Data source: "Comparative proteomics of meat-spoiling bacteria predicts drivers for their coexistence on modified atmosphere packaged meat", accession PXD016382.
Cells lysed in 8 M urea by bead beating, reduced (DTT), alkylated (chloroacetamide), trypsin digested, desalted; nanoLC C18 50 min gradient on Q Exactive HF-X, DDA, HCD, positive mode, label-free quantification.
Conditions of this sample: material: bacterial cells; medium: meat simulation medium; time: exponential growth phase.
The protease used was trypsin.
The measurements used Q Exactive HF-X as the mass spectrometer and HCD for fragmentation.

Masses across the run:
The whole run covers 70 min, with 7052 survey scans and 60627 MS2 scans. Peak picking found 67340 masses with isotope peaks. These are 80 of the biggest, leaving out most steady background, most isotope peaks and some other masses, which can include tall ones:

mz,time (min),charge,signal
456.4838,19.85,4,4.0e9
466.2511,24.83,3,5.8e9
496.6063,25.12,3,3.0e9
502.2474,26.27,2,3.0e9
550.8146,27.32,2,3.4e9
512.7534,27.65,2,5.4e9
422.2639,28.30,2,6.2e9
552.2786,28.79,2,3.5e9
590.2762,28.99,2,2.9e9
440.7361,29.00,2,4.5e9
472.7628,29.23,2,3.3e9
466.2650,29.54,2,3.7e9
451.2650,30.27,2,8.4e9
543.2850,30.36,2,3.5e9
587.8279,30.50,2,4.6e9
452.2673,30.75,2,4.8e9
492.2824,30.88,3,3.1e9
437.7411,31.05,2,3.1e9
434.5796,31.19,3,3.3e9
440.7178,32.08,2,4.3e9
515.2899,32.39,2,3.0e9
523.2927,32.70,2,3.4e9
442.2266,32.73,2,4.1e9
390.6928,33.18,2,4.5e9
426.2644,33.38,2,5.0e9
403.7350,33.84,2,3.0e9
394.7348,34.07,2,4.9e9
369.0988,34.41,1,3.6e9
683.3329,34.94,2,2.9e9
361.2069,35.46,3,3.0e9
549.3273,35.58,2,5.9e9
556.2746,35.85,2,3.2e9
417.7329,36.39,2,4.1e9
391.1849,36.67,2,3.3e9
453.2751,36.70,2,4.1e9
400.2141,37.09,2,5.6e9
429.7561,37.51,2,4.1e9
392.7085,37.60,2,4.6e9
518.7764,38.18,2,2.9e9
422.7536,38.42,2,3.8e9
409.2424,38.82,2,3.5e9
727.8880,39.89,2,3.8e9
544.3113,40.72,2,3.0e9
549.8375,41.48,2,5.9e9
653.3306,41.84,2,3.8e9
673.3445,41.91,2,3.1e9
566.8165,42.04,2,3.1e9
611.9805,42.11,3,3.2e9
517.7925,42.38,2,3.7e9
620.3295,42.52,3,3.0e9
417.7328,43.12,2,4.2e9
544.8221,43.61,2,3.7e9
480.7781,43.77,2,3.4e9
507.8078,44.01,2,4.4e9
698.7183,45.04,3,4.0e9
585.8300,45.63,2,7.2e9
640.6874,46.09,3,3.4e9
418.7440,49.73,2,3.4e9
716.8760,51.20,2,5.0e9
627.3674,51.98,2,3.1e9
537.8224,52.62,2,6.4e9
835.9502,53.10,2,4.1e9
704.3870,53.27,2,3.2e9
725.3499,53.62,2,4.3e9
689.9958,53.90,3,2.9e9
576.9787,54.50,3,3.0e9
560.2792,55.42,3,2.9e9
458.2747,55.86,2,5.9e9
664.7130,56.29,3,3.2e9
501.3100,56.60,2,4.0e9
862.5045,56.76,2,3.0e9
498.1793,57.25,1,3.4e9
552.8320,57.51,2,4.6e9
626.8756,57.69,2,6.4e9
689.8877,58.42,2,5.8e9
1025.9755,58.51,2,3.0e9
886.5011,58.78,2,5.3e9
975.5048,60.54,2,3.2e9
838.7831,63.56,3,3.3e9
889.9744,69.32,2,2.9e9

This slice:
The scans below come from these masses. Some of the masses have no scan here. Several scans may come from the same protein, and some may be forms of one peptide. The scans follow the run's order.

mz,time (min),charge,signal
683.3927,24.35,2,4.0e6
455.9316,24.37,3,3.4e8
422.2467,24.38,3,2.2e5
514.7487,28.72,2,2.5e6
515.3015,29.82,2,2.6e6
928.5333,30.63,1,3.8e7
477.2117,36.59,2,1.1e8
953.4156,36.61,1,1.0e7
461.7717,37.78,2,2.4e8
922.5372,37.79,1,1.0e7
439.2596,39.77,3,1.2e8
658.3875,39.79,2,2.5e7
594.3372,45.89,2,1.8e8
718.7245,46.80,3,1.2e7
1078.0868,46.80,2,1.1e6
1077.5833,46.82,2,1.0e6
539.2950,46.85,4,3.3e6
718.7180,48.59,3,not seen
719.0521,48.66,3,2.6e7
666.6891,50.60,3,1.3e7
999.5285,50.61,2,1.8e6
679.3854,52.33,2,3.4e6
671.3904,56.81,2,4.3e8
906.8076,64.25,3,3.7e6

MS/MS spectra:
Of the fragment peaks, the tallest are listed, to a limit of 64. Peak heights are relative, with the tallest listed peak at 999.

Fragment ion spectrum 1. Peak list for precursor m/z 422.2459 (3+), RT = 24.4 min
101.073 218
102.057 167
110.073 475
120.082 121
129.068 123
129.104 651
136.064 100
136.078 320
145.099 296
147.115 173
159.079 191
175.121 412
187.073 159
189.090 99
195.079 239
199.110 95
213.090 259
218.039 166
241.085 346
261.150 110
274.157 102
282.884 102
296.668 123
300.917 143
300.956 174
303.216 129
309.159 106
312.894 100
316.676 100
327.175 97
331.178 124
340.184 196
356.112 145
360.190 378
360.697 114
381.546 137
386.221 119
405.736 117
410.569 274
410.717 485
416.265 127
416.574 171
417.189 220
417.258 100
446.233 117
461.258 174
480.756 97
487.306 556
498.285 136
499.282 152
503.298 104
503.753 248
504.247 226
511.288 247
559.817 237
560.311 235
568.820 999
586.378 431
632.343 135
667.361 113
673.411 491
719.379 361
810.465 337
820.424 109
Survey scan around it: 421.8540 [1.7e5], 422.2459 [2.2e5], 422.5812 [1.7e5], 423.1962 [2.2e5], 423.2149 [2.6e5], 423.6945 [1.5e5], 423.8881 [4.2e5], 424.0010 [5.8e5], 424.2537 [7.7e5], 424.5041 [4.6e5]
Rank 1: KPTQHSVAQLR (prob. 99%)
From: CTP synthase (pyrG, A0AB35G1U6)
Identified fragments:
101.073	Imm-Q
110.073	Imm-H
175.121	y1
296.668	b5(2+)
331.178	b6-H2O(2+)
340.184	b6(2+)
405.736	y7(2+)
416.265	y3
416.574	precursor-NH3(3+)
461.258	y8-NH3(2+)
480.756	b9-NH3(2+)
487.306	y4
511.288	y9-H2O(2+)
559.817	y10-H2O(2+)
560.311	y10-NH3(2+)
568.820	y10(2+)
586.378	y5
673.411	y6
810.465	y7

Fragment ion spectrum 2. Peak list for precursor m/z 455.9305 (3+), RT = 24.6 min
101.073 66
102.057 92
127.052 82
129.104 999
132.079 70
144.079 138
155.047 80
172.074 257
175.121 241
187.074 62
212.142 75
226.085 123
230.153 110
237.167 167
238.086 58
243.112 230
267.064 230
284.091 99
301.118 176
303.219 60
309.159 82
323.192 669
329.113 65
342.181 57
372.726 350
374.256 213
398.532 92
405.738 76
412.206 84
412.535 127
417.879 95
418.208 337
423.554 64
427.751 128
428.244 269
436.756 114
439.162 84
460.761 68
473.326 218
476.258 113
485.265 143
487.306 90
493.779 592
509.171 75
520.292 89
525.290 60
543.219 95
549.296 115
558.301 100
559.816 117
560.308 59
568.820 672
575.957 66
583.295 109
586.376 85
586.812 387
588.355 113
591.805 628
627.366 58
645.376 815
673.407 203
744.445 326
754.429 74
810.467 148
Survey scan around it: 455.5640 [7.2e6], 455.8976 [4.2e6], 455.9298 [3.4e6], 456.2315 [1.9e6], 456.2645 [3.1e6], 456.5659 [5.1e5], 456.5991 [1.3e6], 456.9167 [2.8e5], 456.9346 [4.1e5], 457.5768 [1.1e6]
Compared with scan 1, this peptide measures about 101.05 Da heavier. The two peak together, so the shorter may have broken off the longer in the ion source. The peaks in common include that scan's y1, y4, y5, y6, y7, y7(2+) and y10(2+).
Rank 1: TKPTQHSVAQLR (prob. 99%)
From: CTP synthase (pyrG, A0AB35G1U6)
Identified fragments:
101.073	Imm-Q
175.121	y1
212.142	b2-H2O
230.153	b2
405.738	y7(2+)
460.761	y8-H2O(2+)
487.306	y4
520.292	y9(2+)
559.816	y10-H2O(2+)
560.308	y10-NH3(2+)
568.820	y10(2+)
586.376	y5
673.407	y6
810.467	y7

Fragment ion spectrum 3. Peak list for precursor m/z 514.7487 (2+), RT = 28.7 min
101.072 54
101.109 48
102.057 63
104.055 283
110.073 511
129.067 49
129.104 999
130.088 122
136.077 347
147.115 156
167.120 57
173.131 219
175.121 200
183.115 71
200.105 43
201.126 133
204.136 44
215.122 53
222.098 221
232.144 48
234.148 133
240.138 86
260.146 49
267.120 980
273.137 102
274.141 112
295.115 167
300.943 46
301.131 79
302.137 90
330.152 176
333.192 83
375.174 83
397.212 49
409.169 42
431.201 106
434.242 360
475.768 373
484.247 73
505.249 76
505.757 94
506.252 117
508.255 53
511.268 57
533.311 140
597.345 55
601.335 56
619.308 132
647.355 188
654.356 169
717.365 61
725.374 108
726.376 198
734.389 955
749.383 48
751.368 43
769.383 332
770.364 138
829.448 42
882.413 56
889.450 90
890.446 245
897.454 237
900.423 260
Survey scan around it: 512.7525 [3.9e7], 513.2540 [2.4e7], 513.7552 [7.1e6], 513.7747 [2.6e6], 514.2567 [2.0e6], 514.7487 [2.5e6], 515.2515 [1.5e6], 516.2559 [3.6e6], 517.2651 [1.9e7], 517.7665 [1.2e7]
Rank 1: MYSNVTTGR (prob. 99%)
From: CTP synthase (pyrG, A0AB35G1U6)
Identified fragments:
104.055	Imm-M
136.077	Imm-Y
175.121	y1
232.144	y2
267.120	a2
295.115	b2
333.192	y3
434.242	y4
533.311	y5
647.355	y6
717.365	y7-NH3
734.389	y7
897.454	y8

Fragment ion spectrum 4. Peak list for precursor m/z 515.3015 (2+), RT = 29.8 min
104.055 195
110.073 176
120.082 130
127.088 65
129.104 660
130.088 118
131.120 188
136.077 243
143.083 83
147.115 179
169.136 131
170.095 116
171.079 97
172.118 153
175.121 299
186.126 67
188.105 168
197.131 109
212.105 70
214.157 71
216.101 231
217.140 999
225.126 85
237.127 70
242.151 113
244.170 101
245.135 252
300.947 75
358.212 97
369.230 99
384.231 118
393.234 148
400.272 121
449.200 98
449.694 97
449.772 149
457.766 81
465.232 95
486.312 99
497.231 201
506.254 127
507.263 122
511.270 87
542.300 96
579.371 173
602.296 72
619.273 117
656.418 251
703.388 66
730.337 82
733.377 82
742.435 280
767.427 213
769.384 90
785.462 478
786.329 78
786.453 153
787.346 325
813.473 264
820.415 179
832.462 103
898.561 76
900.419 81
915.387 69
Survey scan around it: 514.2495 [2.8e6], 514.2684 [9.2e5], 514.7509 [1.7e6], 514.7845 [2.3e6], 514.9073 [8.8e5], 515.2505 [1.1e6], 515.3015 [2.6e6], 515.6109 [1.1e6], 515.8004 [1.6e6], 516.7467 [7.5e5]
Rank 1: MIEGIKNPK (prob. 90%)
From: CTP synthase (pyrG, A0AB35G1U6)
Identified fragments:
104.055	Imm-M
129.104	y1-H2O
130.088	y1-NH3
147.115	y1
217.140	a2
244.170	y2
245.135	b2
358.212	y3
384.231	y7-H2O(2+)
393.234	y7(2+)
449.772	y8(2+)
486.312	y4
656.418	y6
785.462	y7
898.561	y8

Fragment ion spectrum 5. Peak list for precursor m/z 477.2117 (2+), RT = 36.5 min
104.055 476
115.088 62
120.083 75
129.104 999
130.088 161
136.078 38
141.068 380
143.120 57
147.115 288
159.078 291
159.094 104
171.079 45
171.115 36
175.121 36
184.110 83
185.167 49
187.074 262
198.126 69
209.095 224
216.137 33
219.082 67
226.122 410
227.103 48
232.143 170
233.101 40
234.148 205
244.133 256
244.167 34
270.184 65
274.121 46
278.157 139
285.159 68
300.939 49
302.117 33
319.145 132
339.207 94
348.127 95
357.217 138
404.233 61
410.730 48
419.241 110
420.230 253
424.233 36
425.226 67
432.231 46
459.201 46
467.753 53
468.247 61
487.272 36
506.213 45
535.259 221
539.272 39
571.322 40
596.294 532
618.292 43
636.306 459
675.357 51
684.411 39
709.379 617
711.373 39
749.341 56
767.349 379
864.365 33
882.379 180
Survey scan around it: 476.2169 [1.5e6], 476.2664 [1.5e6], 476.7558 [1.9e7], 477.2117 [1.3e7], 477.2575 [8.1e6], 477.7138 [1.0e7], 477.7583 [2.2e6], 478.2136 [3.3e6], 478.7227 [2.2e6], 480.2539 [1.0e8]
Rank 1: ADMTDWSK (prob. 99%)
From: CTP synthase (pyrG, A0AB35G1U6)
Identified fragments:
104.055	Imm-M
129.104	y1-H2O
130.088	y1-NH3
147.115	y1
159.078	a2
159.094	Imm-W
187.074	b2
216.137	y2-H2O
234.148	y2
348.127	internal-DMT
420.230	y3
535.259	y4
618.292	y5-H2O
636.306	y5
749.341	y6-H2O
767.349	y6
864.365	y7-H2O
882.379	y7
Likely interfering peptide: DKIGNFMK (2+, m/z 476.76): b2 244.133, y2 278.157, b3 357.217, y3 425.226, y4 539.272, y5 596.294, b6 675.357, y6 709.379

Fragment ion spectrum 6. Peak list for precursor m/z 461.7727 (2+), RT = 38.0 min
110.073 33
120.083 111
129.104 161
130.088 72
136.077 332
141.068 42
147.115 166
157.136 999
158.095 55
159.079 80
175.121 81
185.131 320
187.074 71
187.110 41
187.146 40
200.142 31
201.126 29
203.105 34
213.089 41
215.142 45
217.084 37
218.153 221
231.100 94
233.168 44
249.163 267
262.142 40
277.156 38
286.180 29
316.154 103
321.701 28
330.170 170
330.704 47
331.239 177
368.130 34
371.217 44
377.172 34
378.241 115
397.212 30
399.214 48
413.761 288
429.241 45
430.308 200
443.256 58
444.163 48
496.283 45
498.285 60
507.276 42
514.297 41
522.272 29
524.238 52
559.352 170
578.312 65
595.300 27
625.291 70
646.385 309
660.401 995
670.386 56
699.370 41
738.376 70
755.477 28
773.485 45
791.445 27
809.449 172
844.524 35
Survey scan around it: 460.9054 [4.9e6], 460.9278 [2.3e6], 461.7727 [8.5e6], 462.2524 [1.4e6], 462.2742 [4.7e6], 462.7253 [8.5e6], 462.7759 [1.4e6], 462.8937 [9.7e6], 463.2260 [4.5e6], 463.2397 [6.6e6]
Rank 1: IYSEVLAK (prob. 99%)
From: CTP synthase (pyrG, A0AB35G1U6)
Identified fragments:
129.104	y1-H2O
130.088	y1-NH3
136.077	Imm-Y
147.115	y1
200.142	y2-H2O
201.126	y2-NH3
218.153	y2
249.163	a2
277.156	b2
316.154	internal-SEV
331.239	y3
429.241	internal-SEVL
430.308	y4
559.352	y5
646.385	y6
791.445	y7-H2O
809.449	y7

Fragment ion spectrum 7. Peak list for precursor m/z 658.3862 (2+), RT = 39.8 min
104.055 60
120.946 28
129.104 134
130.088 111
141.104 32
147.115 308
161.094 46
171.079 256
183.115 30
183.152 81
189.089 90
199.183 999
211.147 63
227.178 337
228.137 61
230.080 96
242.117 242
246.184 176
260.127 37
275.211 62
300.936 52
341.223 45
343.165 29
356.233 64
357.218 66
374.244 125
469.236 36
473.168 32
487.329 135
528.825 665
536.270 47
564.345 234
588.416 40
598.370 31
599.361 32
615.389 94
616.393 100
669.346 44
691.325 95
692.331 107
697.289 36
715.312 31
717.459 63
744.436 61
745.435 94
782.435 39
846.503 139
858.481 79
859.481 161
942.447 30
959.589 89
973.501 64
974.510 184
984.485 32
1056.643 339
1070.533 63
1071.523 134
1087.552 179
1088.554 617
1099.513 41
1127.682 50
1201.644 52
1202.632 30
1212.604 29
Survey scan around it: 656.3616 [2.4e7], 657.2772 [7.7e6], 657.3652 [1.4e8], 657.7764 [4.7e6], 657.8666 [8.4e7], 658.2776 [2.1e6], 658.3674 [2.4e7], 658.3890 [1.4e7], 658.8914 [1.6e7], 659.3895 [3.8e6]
Rank 1: TSAPLEESLIKK (prob. 99%)
From: CTP synthase (pyrG, A0AB35G1U6)
Identified fragments:
129.104	y1-H2O
130.088	y1-NH3
147.115	y1
161.094	a2
171.079	b2-H2O
189.089	b2
242.117	b3-H2O
260.127	b3
275.211	y2
469.236	internal-PLEE
528.825	y9(2+)
564.345	y10(2+)
588.416	y5
717.459	y6
846.503	y7
959.589	y8
1056.643	y9
1127.682	y10
Likely interfering peptide: LLNDNEQLQVK (2+, m/z 657.37): b2 227.178, y2 246.184, b3 341.223, y3 374.244, y4 487.329, y5 615.389, y6 744.436, y7 858.481, y8 973.501, y9 1087.552

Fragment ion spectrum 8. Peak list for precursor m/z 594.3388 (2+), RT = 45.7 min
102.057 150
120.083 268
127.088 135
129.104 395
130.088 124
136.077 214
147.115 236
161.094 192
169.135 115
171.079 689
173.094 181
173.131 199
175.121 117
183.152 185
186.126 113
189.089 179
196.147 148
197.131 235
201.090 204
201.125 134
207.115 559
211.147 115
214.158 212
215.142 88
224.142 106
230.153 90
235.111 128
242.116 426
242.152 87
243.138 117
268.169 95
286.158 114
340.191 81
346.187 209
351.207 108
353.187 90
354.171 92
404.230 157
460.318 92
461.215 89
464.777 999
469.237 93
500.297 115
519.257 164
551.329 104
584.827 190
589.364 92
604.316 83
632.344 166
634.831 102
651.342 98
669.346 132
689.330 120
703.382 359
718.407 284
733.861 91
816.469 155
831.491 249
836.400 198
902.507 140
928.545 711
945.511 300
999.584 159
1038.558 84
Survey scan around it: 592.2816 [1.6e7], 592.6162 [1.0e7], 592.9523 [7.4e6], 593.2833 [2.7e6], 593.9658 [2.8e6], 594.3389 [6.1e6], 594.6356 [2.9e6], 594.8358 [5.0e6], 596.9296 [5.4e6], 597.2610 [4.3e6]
Compared with scan 7, this peptide measures about 128.09 Da lighter. Shared peaks include scan 7's b2 and y1. Shifted by that mass: scan 7's y5 to 460.318 (y4 here), y6 to 589.364 (y5 here), y7 to 718.407 (y6 here), y8 to 831.491 (y7 here), y9 to 928.545 (y8 here).
Rank 1: TSAPLEESLIK (prob. 99%)
From: CTP synthase (pyrG, A0AB35G1U6)
Identified fragments:
102.057	Imm-E
129.104	y1-H2O
130.088	y1-NH3
147.115	y1
161.094	a2
171.079	b2-H2O
189.089	b2
242.116	b3-H2O
340.191	internal-PLE
460.318	y4
464.777	y8(2+)
469.237	internal-PLEE
500.297	y9(2+)
589.364	y5
718.407	y6
831.491	y7
928.545	y8
999.584	y9
Likely interfering peptide: QIEIAIDATGR (2+, m/z 593.83): y1 175.121, b2 242.152, y4 404.230, y5 519.257, y6 632.344, y7 703.382, y8 816.469, y9 945.511

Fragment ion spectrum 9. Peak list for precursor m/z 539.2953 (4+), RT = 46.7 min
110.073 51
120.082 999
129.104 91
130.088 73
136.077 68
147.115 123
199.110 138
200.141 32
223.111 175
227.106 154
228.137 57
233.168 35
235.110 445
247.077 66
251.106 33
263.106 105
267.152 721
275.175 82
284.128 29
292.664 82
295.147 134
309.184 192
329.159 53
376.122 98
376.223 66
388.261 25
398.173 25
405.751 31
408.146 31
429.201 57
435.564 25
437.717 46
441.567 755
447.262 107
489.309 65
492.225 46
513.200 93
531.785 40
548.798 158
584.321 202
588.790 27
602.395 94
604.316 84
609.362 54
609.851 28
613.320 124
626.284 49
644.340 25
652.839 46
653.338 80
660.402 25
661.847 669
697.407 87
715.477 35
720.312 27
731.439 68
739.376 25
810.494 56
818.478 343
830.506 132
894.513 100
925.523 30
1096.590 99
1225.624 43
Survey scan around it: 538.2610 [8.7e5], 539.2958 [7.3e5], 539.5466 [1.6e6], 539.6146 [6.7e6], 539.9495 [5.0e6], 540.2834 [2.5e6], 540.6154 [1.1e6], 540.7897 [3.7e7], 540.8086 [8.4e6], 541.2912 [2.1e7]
Rank 1: RGDYNGGTVQVIPHITDAIK (prob. 90%)
From: CTP synthase (pyrG, A0AB35G1U6)
Identified fragments:
110.073	Imm-H
129.104	y1-H2O
130.088	y1-NH3
136.077	Imm-Y
147.115	y1
329.159	b3
492.225	b4
660.402	y6
720.312	b7
739.376	b14-NH3(2+)
894.513	y8
Likely interfering peptide: FFPEGNDLIHATGAK (3+, m/z 539.61): y3 275.175, b2 295.147, y4 376.223, y5 447.262, y6 584.321, y7 697.407, y8 810.494, y9 925.523, y11 1096.590, y12 1225.624

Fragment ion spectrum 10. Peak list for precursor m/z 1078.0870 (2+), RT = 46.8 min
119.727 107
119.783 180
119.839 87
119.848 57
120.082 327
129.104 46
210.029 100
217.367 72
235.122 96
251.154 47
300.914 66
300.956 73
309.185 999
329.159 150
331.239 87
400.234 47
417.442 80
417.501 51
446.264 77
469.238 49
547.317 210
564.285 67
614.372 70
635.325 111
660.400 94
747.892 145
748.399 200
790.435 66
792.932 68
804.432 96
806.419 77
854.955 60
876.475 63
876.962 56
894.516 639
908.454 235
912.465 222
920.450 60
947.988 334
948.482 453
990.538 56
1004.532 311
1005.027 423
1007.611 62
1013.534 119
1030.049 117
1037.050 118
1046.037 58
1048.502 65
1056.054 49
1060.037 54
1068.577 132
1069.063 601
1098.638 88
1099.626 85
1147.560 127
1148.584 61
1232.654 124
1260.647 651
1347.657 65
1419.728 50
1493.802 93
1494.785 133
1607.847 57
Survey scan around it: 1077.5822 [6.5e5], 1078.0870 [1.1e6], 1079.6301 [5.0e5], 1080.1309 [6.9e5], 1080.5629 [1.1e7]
Rank 1: RGDYNGGTVQVIPHITDAIK picked at isotope +1 (prob. 90%)
From: CTP synthase (pyrG, A0AB35G1U6)
Identified fragments:
129.104	y1-H2O
329.159	b3
331.239	y3
446.264	y4
547.317	y5
564.285	internal-PHITD
635.325	internal-PHITDA
660.400	y6
747.892	b14(2+)
748.399	b14(2+)+i
804.432	b15(2+)
854.955	b16(2+)
894.516	y8
912.465	b17(2+)
920.450	b9
947.988	b18(2+)
948.482	b18(2+)+i
990.538	y19-H2O(2+)
1004.532	b19(2+)
1005.027	b19(2+)+i
1007.611	y9
1048.502	b10
1068.577	precursor-H2O(2+)
1069.063	precursor-NH3(2+)
1147.560	b11
1232.654	a12
1260.647	b12
1494.785	b14
1607.847	b15

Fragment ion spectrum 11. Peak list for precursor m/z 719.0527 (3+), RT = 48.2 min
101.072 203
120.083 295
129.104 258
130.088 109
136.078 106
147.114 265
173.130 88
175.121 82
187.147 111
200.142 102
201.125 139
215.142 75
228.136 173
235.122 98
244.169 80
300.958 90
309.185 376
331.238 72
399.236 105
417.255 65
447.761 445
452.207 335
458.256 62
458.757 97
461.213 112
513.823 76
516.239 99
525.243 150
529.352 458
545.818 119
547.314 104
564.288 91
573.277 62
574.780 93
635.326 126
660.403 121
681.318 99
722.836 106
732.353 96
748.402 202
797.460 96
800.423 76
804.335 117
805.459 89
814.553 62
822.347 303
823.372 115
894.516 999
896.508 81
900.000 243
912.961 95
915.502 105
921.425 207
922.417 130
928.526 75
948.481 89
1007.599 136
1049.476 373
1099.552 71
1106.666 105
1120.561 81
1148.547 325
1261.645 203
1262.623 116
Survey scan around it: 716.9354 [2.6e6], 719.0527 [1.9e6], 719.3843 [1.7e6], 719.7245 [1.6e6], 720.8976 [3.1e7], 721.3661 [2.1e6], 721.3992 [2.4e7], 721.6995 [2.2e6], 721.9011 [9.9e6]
Against scan 9, the neutral mass is about 0.98 Da heavier. The peaks in common include that scan's y1, y6 and y8.
Rank 1: RGDYN[Deamidated]GGTVQVIPHITDAIK (prob. 85%)
From: CTP synthase (pyrG, A0AB35G1U6)
Identified fragments:
101.072	Imm-Q
129.104	y1-H2O
130.088	y1-NH3
136.078	Imm-Y
147.114	y1
173.130	internal-TV-CO
187.147	internal-IT-CO
200.142	internal-VQ-CO
201.125	internal-TV
215.142	internal-IT
228.136	internal-VQ
235.122	internal-PH
331.238	y3
399.236	y7(2+)
447.761	y8(2+)
452.207	b9-H2O(2+)
461.213	b9(2+)
516.239	b10-H2O(2+)
525.243	b10(2+)
547.314	y5
564.288	internal-PHITD
574.780	b11(2+)
635.326	internal-PHITDA
660.403	y6
797.460	y7
804.335	b8-H2O
822.347	b8
894.516	y8
912.961	b17(2+)
921.425	b9
948.481	b18(2+)
1007.599	y9
1049.476	b10
1106.666	y10
1148.547	b11
1261.645	b12

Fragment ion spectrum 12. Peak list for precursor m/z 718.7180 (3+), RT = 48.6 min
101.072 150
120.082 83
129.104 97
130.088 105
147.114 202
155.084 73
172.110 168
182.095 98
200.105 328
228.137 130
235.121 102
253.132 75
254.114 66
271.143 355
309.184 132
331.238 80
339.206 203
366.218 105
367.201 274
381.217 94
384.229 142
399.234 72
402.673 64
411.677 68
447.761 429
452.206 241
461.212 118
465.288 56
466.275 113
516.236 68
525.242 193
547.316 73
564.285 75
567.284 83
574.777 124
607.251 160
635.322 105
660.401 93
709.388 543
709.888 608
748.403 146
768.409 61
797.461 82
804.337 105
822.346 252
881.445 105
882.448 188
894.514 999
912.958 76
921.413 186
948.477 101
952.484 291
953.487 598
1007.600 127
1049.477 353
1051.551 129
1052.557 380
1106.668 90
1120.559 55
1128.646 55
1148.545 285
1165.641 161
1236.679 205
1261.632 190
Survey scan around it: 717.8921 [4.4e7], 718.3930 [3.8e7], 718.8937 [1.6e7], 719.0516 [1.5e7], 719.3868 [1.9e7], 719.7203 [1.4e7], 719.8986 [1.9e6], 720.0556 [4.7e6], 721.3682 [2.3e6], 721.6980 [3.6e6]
Same neutral mass as scan 9, in a different charge state, but 2 min later. The peaks in common include that scan's y1, y6 and y8.
Rank 1: RGDYNGGTVQVIPHITDAIK (prob. 90%)
From: CTP synthase (pyrG, A0AB35G1U6)
Identified fragments:
101.072	Imm-Q
129.104	y1-H2O
130.088	y1-NH3
147.114	y1
331.238	y3
399.234	y7(2+)
402.673	b8-NH3(2+)
447.761	y8(2+)
452.206	b9-NH3(2+)
516.236	b10-NH3(2+)
547.316	y5
564.285	internal-PHITD
635.322	internal-PHITDA
660.401	y6
797.461	y7
804.337	b8-NH3
894.514	y8
1007.600	y9
1106.668	y10
Likely interfering peptide: QAALVANTVADSFK (2+, m/z 717.89): b2 200.105, b3 271.143, y3 381.217, b4 384.229, y5 567.284, y8 881.445, y9 952.484, y10 1051.551

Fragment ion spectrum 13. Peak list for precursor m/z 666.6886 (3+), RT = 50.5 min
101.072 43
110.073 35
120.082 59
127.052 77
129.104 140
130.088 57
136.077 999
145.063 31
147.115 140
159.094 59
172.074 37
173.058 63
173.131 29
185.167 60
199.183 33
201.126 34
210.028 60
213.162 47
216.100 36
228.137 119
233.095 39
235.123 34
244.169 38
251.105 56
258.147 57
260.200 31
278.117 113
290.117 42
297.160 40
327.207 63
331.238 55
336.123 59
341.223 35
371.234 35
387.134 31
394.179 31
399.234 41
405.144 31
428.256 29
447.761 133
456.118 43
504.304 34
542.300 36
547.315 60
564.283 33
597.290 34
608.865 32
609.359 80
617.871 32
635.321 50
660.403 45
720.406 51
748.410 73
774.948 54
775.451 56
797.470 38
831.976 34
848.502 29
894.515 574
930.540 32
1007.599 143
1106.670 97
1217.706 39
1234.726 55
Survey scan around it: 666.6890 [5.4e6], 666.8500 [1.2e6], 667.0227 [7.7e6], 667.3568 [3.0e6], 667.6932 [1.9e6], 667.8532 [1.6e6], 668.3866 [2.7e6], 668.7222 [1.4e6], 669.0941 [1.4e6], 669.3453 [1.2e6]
Compared with scan 12, the neutral mass is about 156.09 Da lighter. Recurring here: scan 12's y3, y5, y6, y7(2+), y8, y8(2+), y9 and y10.
Rank 1: GDYNGGTVQVIPHITDAIK (prob. 99%)
From: CTP synthase (pyrG, A0AB35G1U6)
Identified fragments:
101.072	Imm-Q
110.073	Imm-H
129.104	y1-H2O
130.088	y1-NH3
136.077	Imm-Y
145.063	a2
147.115	y1
172.074	internal-NG
173.058	b2
173.131	internal-TV-CO
185.167	internal-VI-CO
201.126	internal-TV
213.162	internal-VI
216.100	internal-GGT
228.137	internal-VQ
235.123	internal-PH
258.147	internal-GTV
260.200	y2
278.117	internal-YN
327.207	internal-VQV
331.238	y3
336.123	b3
341.223	internal-QVI
399.234	y7(2+)
428.256	y4-H2O
447.761	y8(2+)
504.304	y9(2+)
547.315	y5
564.283	internal-PHITD
608.865	y11-H2O(2+)
609.359	y11-NH3(2+)
617.871	y11(2+)
635.321	internal-PHITDA
660.403	y6
774.948	y15(2+)
775.451	y15(2+)+i
831.976	y16(2+)
894.515	y8
1007.599	y9
1106.670	y10
1217.706	y11-NH3
1234.726	y11

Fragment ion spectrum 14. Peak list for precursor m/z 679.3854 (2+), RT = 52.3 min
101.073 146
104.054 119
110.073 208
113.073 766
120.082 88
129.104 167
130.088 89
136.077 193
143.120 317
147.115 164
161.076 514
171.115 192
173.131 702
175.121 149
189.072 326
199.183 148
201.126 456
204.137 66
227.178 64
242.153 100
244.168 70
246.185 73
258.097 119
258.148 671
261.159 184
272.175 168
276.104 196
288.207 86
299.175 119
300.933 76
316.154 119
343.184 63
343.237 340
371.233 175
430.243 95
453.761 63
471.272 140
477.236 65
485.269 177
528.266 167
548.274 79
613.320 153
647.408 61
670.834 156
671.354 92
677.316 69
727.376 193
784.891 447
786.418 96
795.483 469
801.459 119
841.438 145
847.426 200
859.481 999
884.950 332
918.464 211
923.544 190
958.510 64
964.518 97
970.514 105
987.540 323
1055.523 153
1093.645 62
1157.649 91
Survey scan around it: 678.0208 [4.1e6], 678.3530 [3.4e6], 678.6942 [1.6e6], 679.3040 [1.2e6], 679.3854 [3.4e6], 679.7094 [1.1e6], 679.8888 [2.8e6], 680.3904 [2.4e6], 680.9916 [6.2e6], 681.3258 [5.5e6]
Rank 1: SLGIQPDM[Oxidation]IVLR (prob. 99%)
From: CTP synthase (pyrG, A0AB35G1U6)
Identified fragments:
101.073	Imm-Q
104.054	Imm-M
173.131	a2
175.121	y1
201.126	b2
258.148	b3
288.207	y2
299.175	internal-GIQ
343.237	a4
371.233	b4
430.243	y7(2+)
485.269	y8-H2O(2+)
795.483	y7-CH4SO
859.481	y7
923.544	y8-CH4SO
970.514	y8-NH3
987.540	y8
1093.645	y10-CH4SO
1157.649	y10

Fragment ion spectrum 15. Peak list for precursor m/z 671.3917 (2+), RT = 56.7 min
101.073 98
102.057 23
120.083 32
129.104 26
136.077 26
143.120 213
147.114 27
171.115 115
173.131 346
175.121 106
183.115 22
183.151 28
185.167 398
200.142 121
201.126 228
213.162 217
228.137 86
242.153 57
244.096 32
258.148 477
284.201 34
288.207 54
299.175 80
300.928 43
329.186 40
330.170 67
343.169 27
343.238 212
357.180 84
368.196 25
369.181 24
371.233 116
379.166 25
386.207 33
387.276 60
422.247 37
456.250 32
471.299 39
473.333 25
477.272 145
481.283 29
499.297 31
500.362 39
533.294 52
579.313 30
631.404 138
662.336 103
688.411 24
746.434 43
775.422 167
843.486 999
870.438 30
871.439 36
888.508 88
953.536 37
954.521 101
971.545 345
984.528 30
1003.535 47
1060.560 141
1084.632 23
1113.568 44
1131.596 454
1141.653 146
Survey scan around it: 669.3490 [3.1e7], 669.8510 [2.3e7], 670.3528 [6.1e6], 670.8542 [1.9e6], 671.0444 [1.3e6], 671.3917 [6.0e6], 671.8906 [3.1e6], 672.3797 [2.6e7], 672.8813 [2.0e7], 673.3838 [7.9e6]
Compared with scan 14, this peptide measures about 15.99 Da lighter. Recurring here: that scan's b2, b3, b4, y1 and y2. Moved by the same mass, divided by the ion's charge: scan 14's y7 to 843.486, y7(2+) to 422.247, y8 to 971.545, y10 to 1141.653.
Rank 1: SLGIQPDMIVLR (prob. 99%)
From: CTP synthase (pyrG, A0AB35G1U6)
Identified fragments:
101.073	Imm-Q
143.120	internal-LG-CO
171.115	internal-LG
173.131	a2
175.121	y1
183.115	b2-H2O
201.126	b2
242.153	internal-IQ
258.148	b3
288.207	y2
299.175	internal-GIQ
343.238	a4
371.233	b4
387.276	y3
422.247	y7(2+)
471.299	a5
477.272	y8-H2O(2+)
481.283	b5-H2O
499.297	b5
500.362	y4
631.404	y5
746.434	y6
843.486	y7
953.536	y8-H2O
954.521	y8-NH3
971.545	y8
1084.632	y9
1141.653	y10
Likely interfering peptide: VIAGDILEMNLR (2+, m/z 672.38): b2 213.162, b3 284.201, b5 456.250, y4 533.294, y5 662.336, y6 775.422, y7 888.508, y8 1003.535, y9 1060.560, y10 1131.596

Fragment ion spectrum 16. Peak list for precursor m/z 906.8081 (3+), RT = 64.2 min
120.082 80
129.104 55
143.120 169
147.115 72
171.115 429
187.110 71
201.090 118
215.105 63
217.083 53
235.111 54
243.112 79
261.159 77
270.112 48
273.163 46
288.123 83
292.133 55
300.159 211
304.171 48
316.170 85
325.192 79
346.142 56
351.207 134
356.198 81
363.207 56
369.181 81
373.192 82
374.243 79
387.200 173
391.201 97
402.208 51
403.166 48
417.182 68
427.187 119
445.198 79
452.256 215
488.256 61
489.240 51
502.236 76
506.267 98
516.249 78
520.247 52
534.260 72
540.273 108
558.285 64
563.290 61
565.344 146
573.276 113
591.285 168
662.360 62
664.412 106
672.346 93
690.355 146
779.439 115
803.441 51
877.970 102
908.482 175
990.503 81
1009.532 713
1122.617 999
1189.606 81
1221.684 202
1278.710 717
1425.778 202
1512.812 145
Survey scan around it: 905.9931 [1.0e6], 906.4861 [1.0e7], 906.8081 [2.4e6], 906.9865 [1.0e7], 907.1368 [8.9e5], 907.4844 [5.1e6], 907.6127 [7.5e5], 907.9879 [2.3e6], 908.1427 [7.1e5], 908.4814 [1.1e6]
Rank 1: DVETLYEIPLNLQAQGMDDVVLNK picked at isotope +1 (prob. 90%)
From: CTP synthase (pyrG, A0AB35G1U6)
Identified fragments:
129.104	y1-H2O
147.115	y1
187.110	a2
215.105	b2
261.159	y2
374.243	y3
427.187	b4-H2O
445.198	b4
540.273	b5-H2O
558.285	b5
877.970	y16(2+)
990.503	y9
1189.606	y11

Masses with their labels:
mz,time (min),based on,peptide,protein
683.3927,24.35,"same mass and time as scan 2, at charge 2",TKPTQHSVAQLR,pyrG
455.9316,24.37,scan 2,TKPTQHSVAQLR,pyrG
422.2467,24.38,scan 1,KPTQHSVAQLR,pyrG
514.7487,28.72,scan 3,MYSNVTTGR,pyrG
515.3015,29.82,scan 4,MIEGIKNPK,pyrG
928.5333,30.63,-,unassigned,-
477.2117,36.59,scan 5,ADMTDWSK,pyrG
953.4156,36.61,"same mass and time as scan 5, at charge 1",ADMTDWSK,pyrG
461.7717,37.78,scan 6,IYSEVLAK,pyrG
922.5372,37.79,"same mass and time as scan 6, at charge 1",IYSEVLAK,pyrG
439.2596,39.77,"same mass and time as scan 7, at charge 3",TSAPLEESLIKK,pyrG
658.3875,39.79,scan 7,TSAPLEESLIKK,pyrG
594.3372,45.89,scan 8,TSAPLEESLIK,pyrG
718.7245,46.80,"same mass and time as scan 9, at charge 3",RGDYNGGTVQVIPHITDAIK,pyrG
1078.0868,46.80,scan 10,RGDYNGGTVQVIPHITDAIK picked at isotope +1,pyrG
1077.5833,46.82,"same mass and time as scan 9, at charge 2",RGDYNGGTVQVIPHITDAIK,pyrG
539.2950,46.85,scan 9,RGDYNGGTVQVIPHITDAIK,pyrG
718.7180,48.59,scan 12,RGDYNGGTVQVIPHITDAIK,pyrG
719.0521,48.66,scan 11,RGDYN[Deamidated]GGTVQVIPHITDAIK,pyrG
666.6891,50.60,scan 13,GDYNGGTVQVIPHITDAIK,pyrG
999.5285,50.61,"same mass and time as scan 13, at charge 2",GDYNGGTVQVIPHITDAIK,pyrG
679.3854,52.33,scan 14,SLGIQPDM[Oxidation]IVLR,pyrG
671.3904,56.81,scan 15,SLGIQPDMIVLR,pyrG
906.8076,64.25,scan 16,DVETLYEIPLNLQAQGMDDVVLNK picked at isotope +1,pyrG

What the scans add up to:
- Scans 1, 2, 3, 4, 5, 6, 7, 8, 9, 10, 11, 12, 13, 14, 15 and 16: 12 peptides of CTP synthase (pyrG, A0AB35G1U6). These scans cover residues 89-105, 108-127, 193-228, 245-268 and 276-292 of its 538 residues.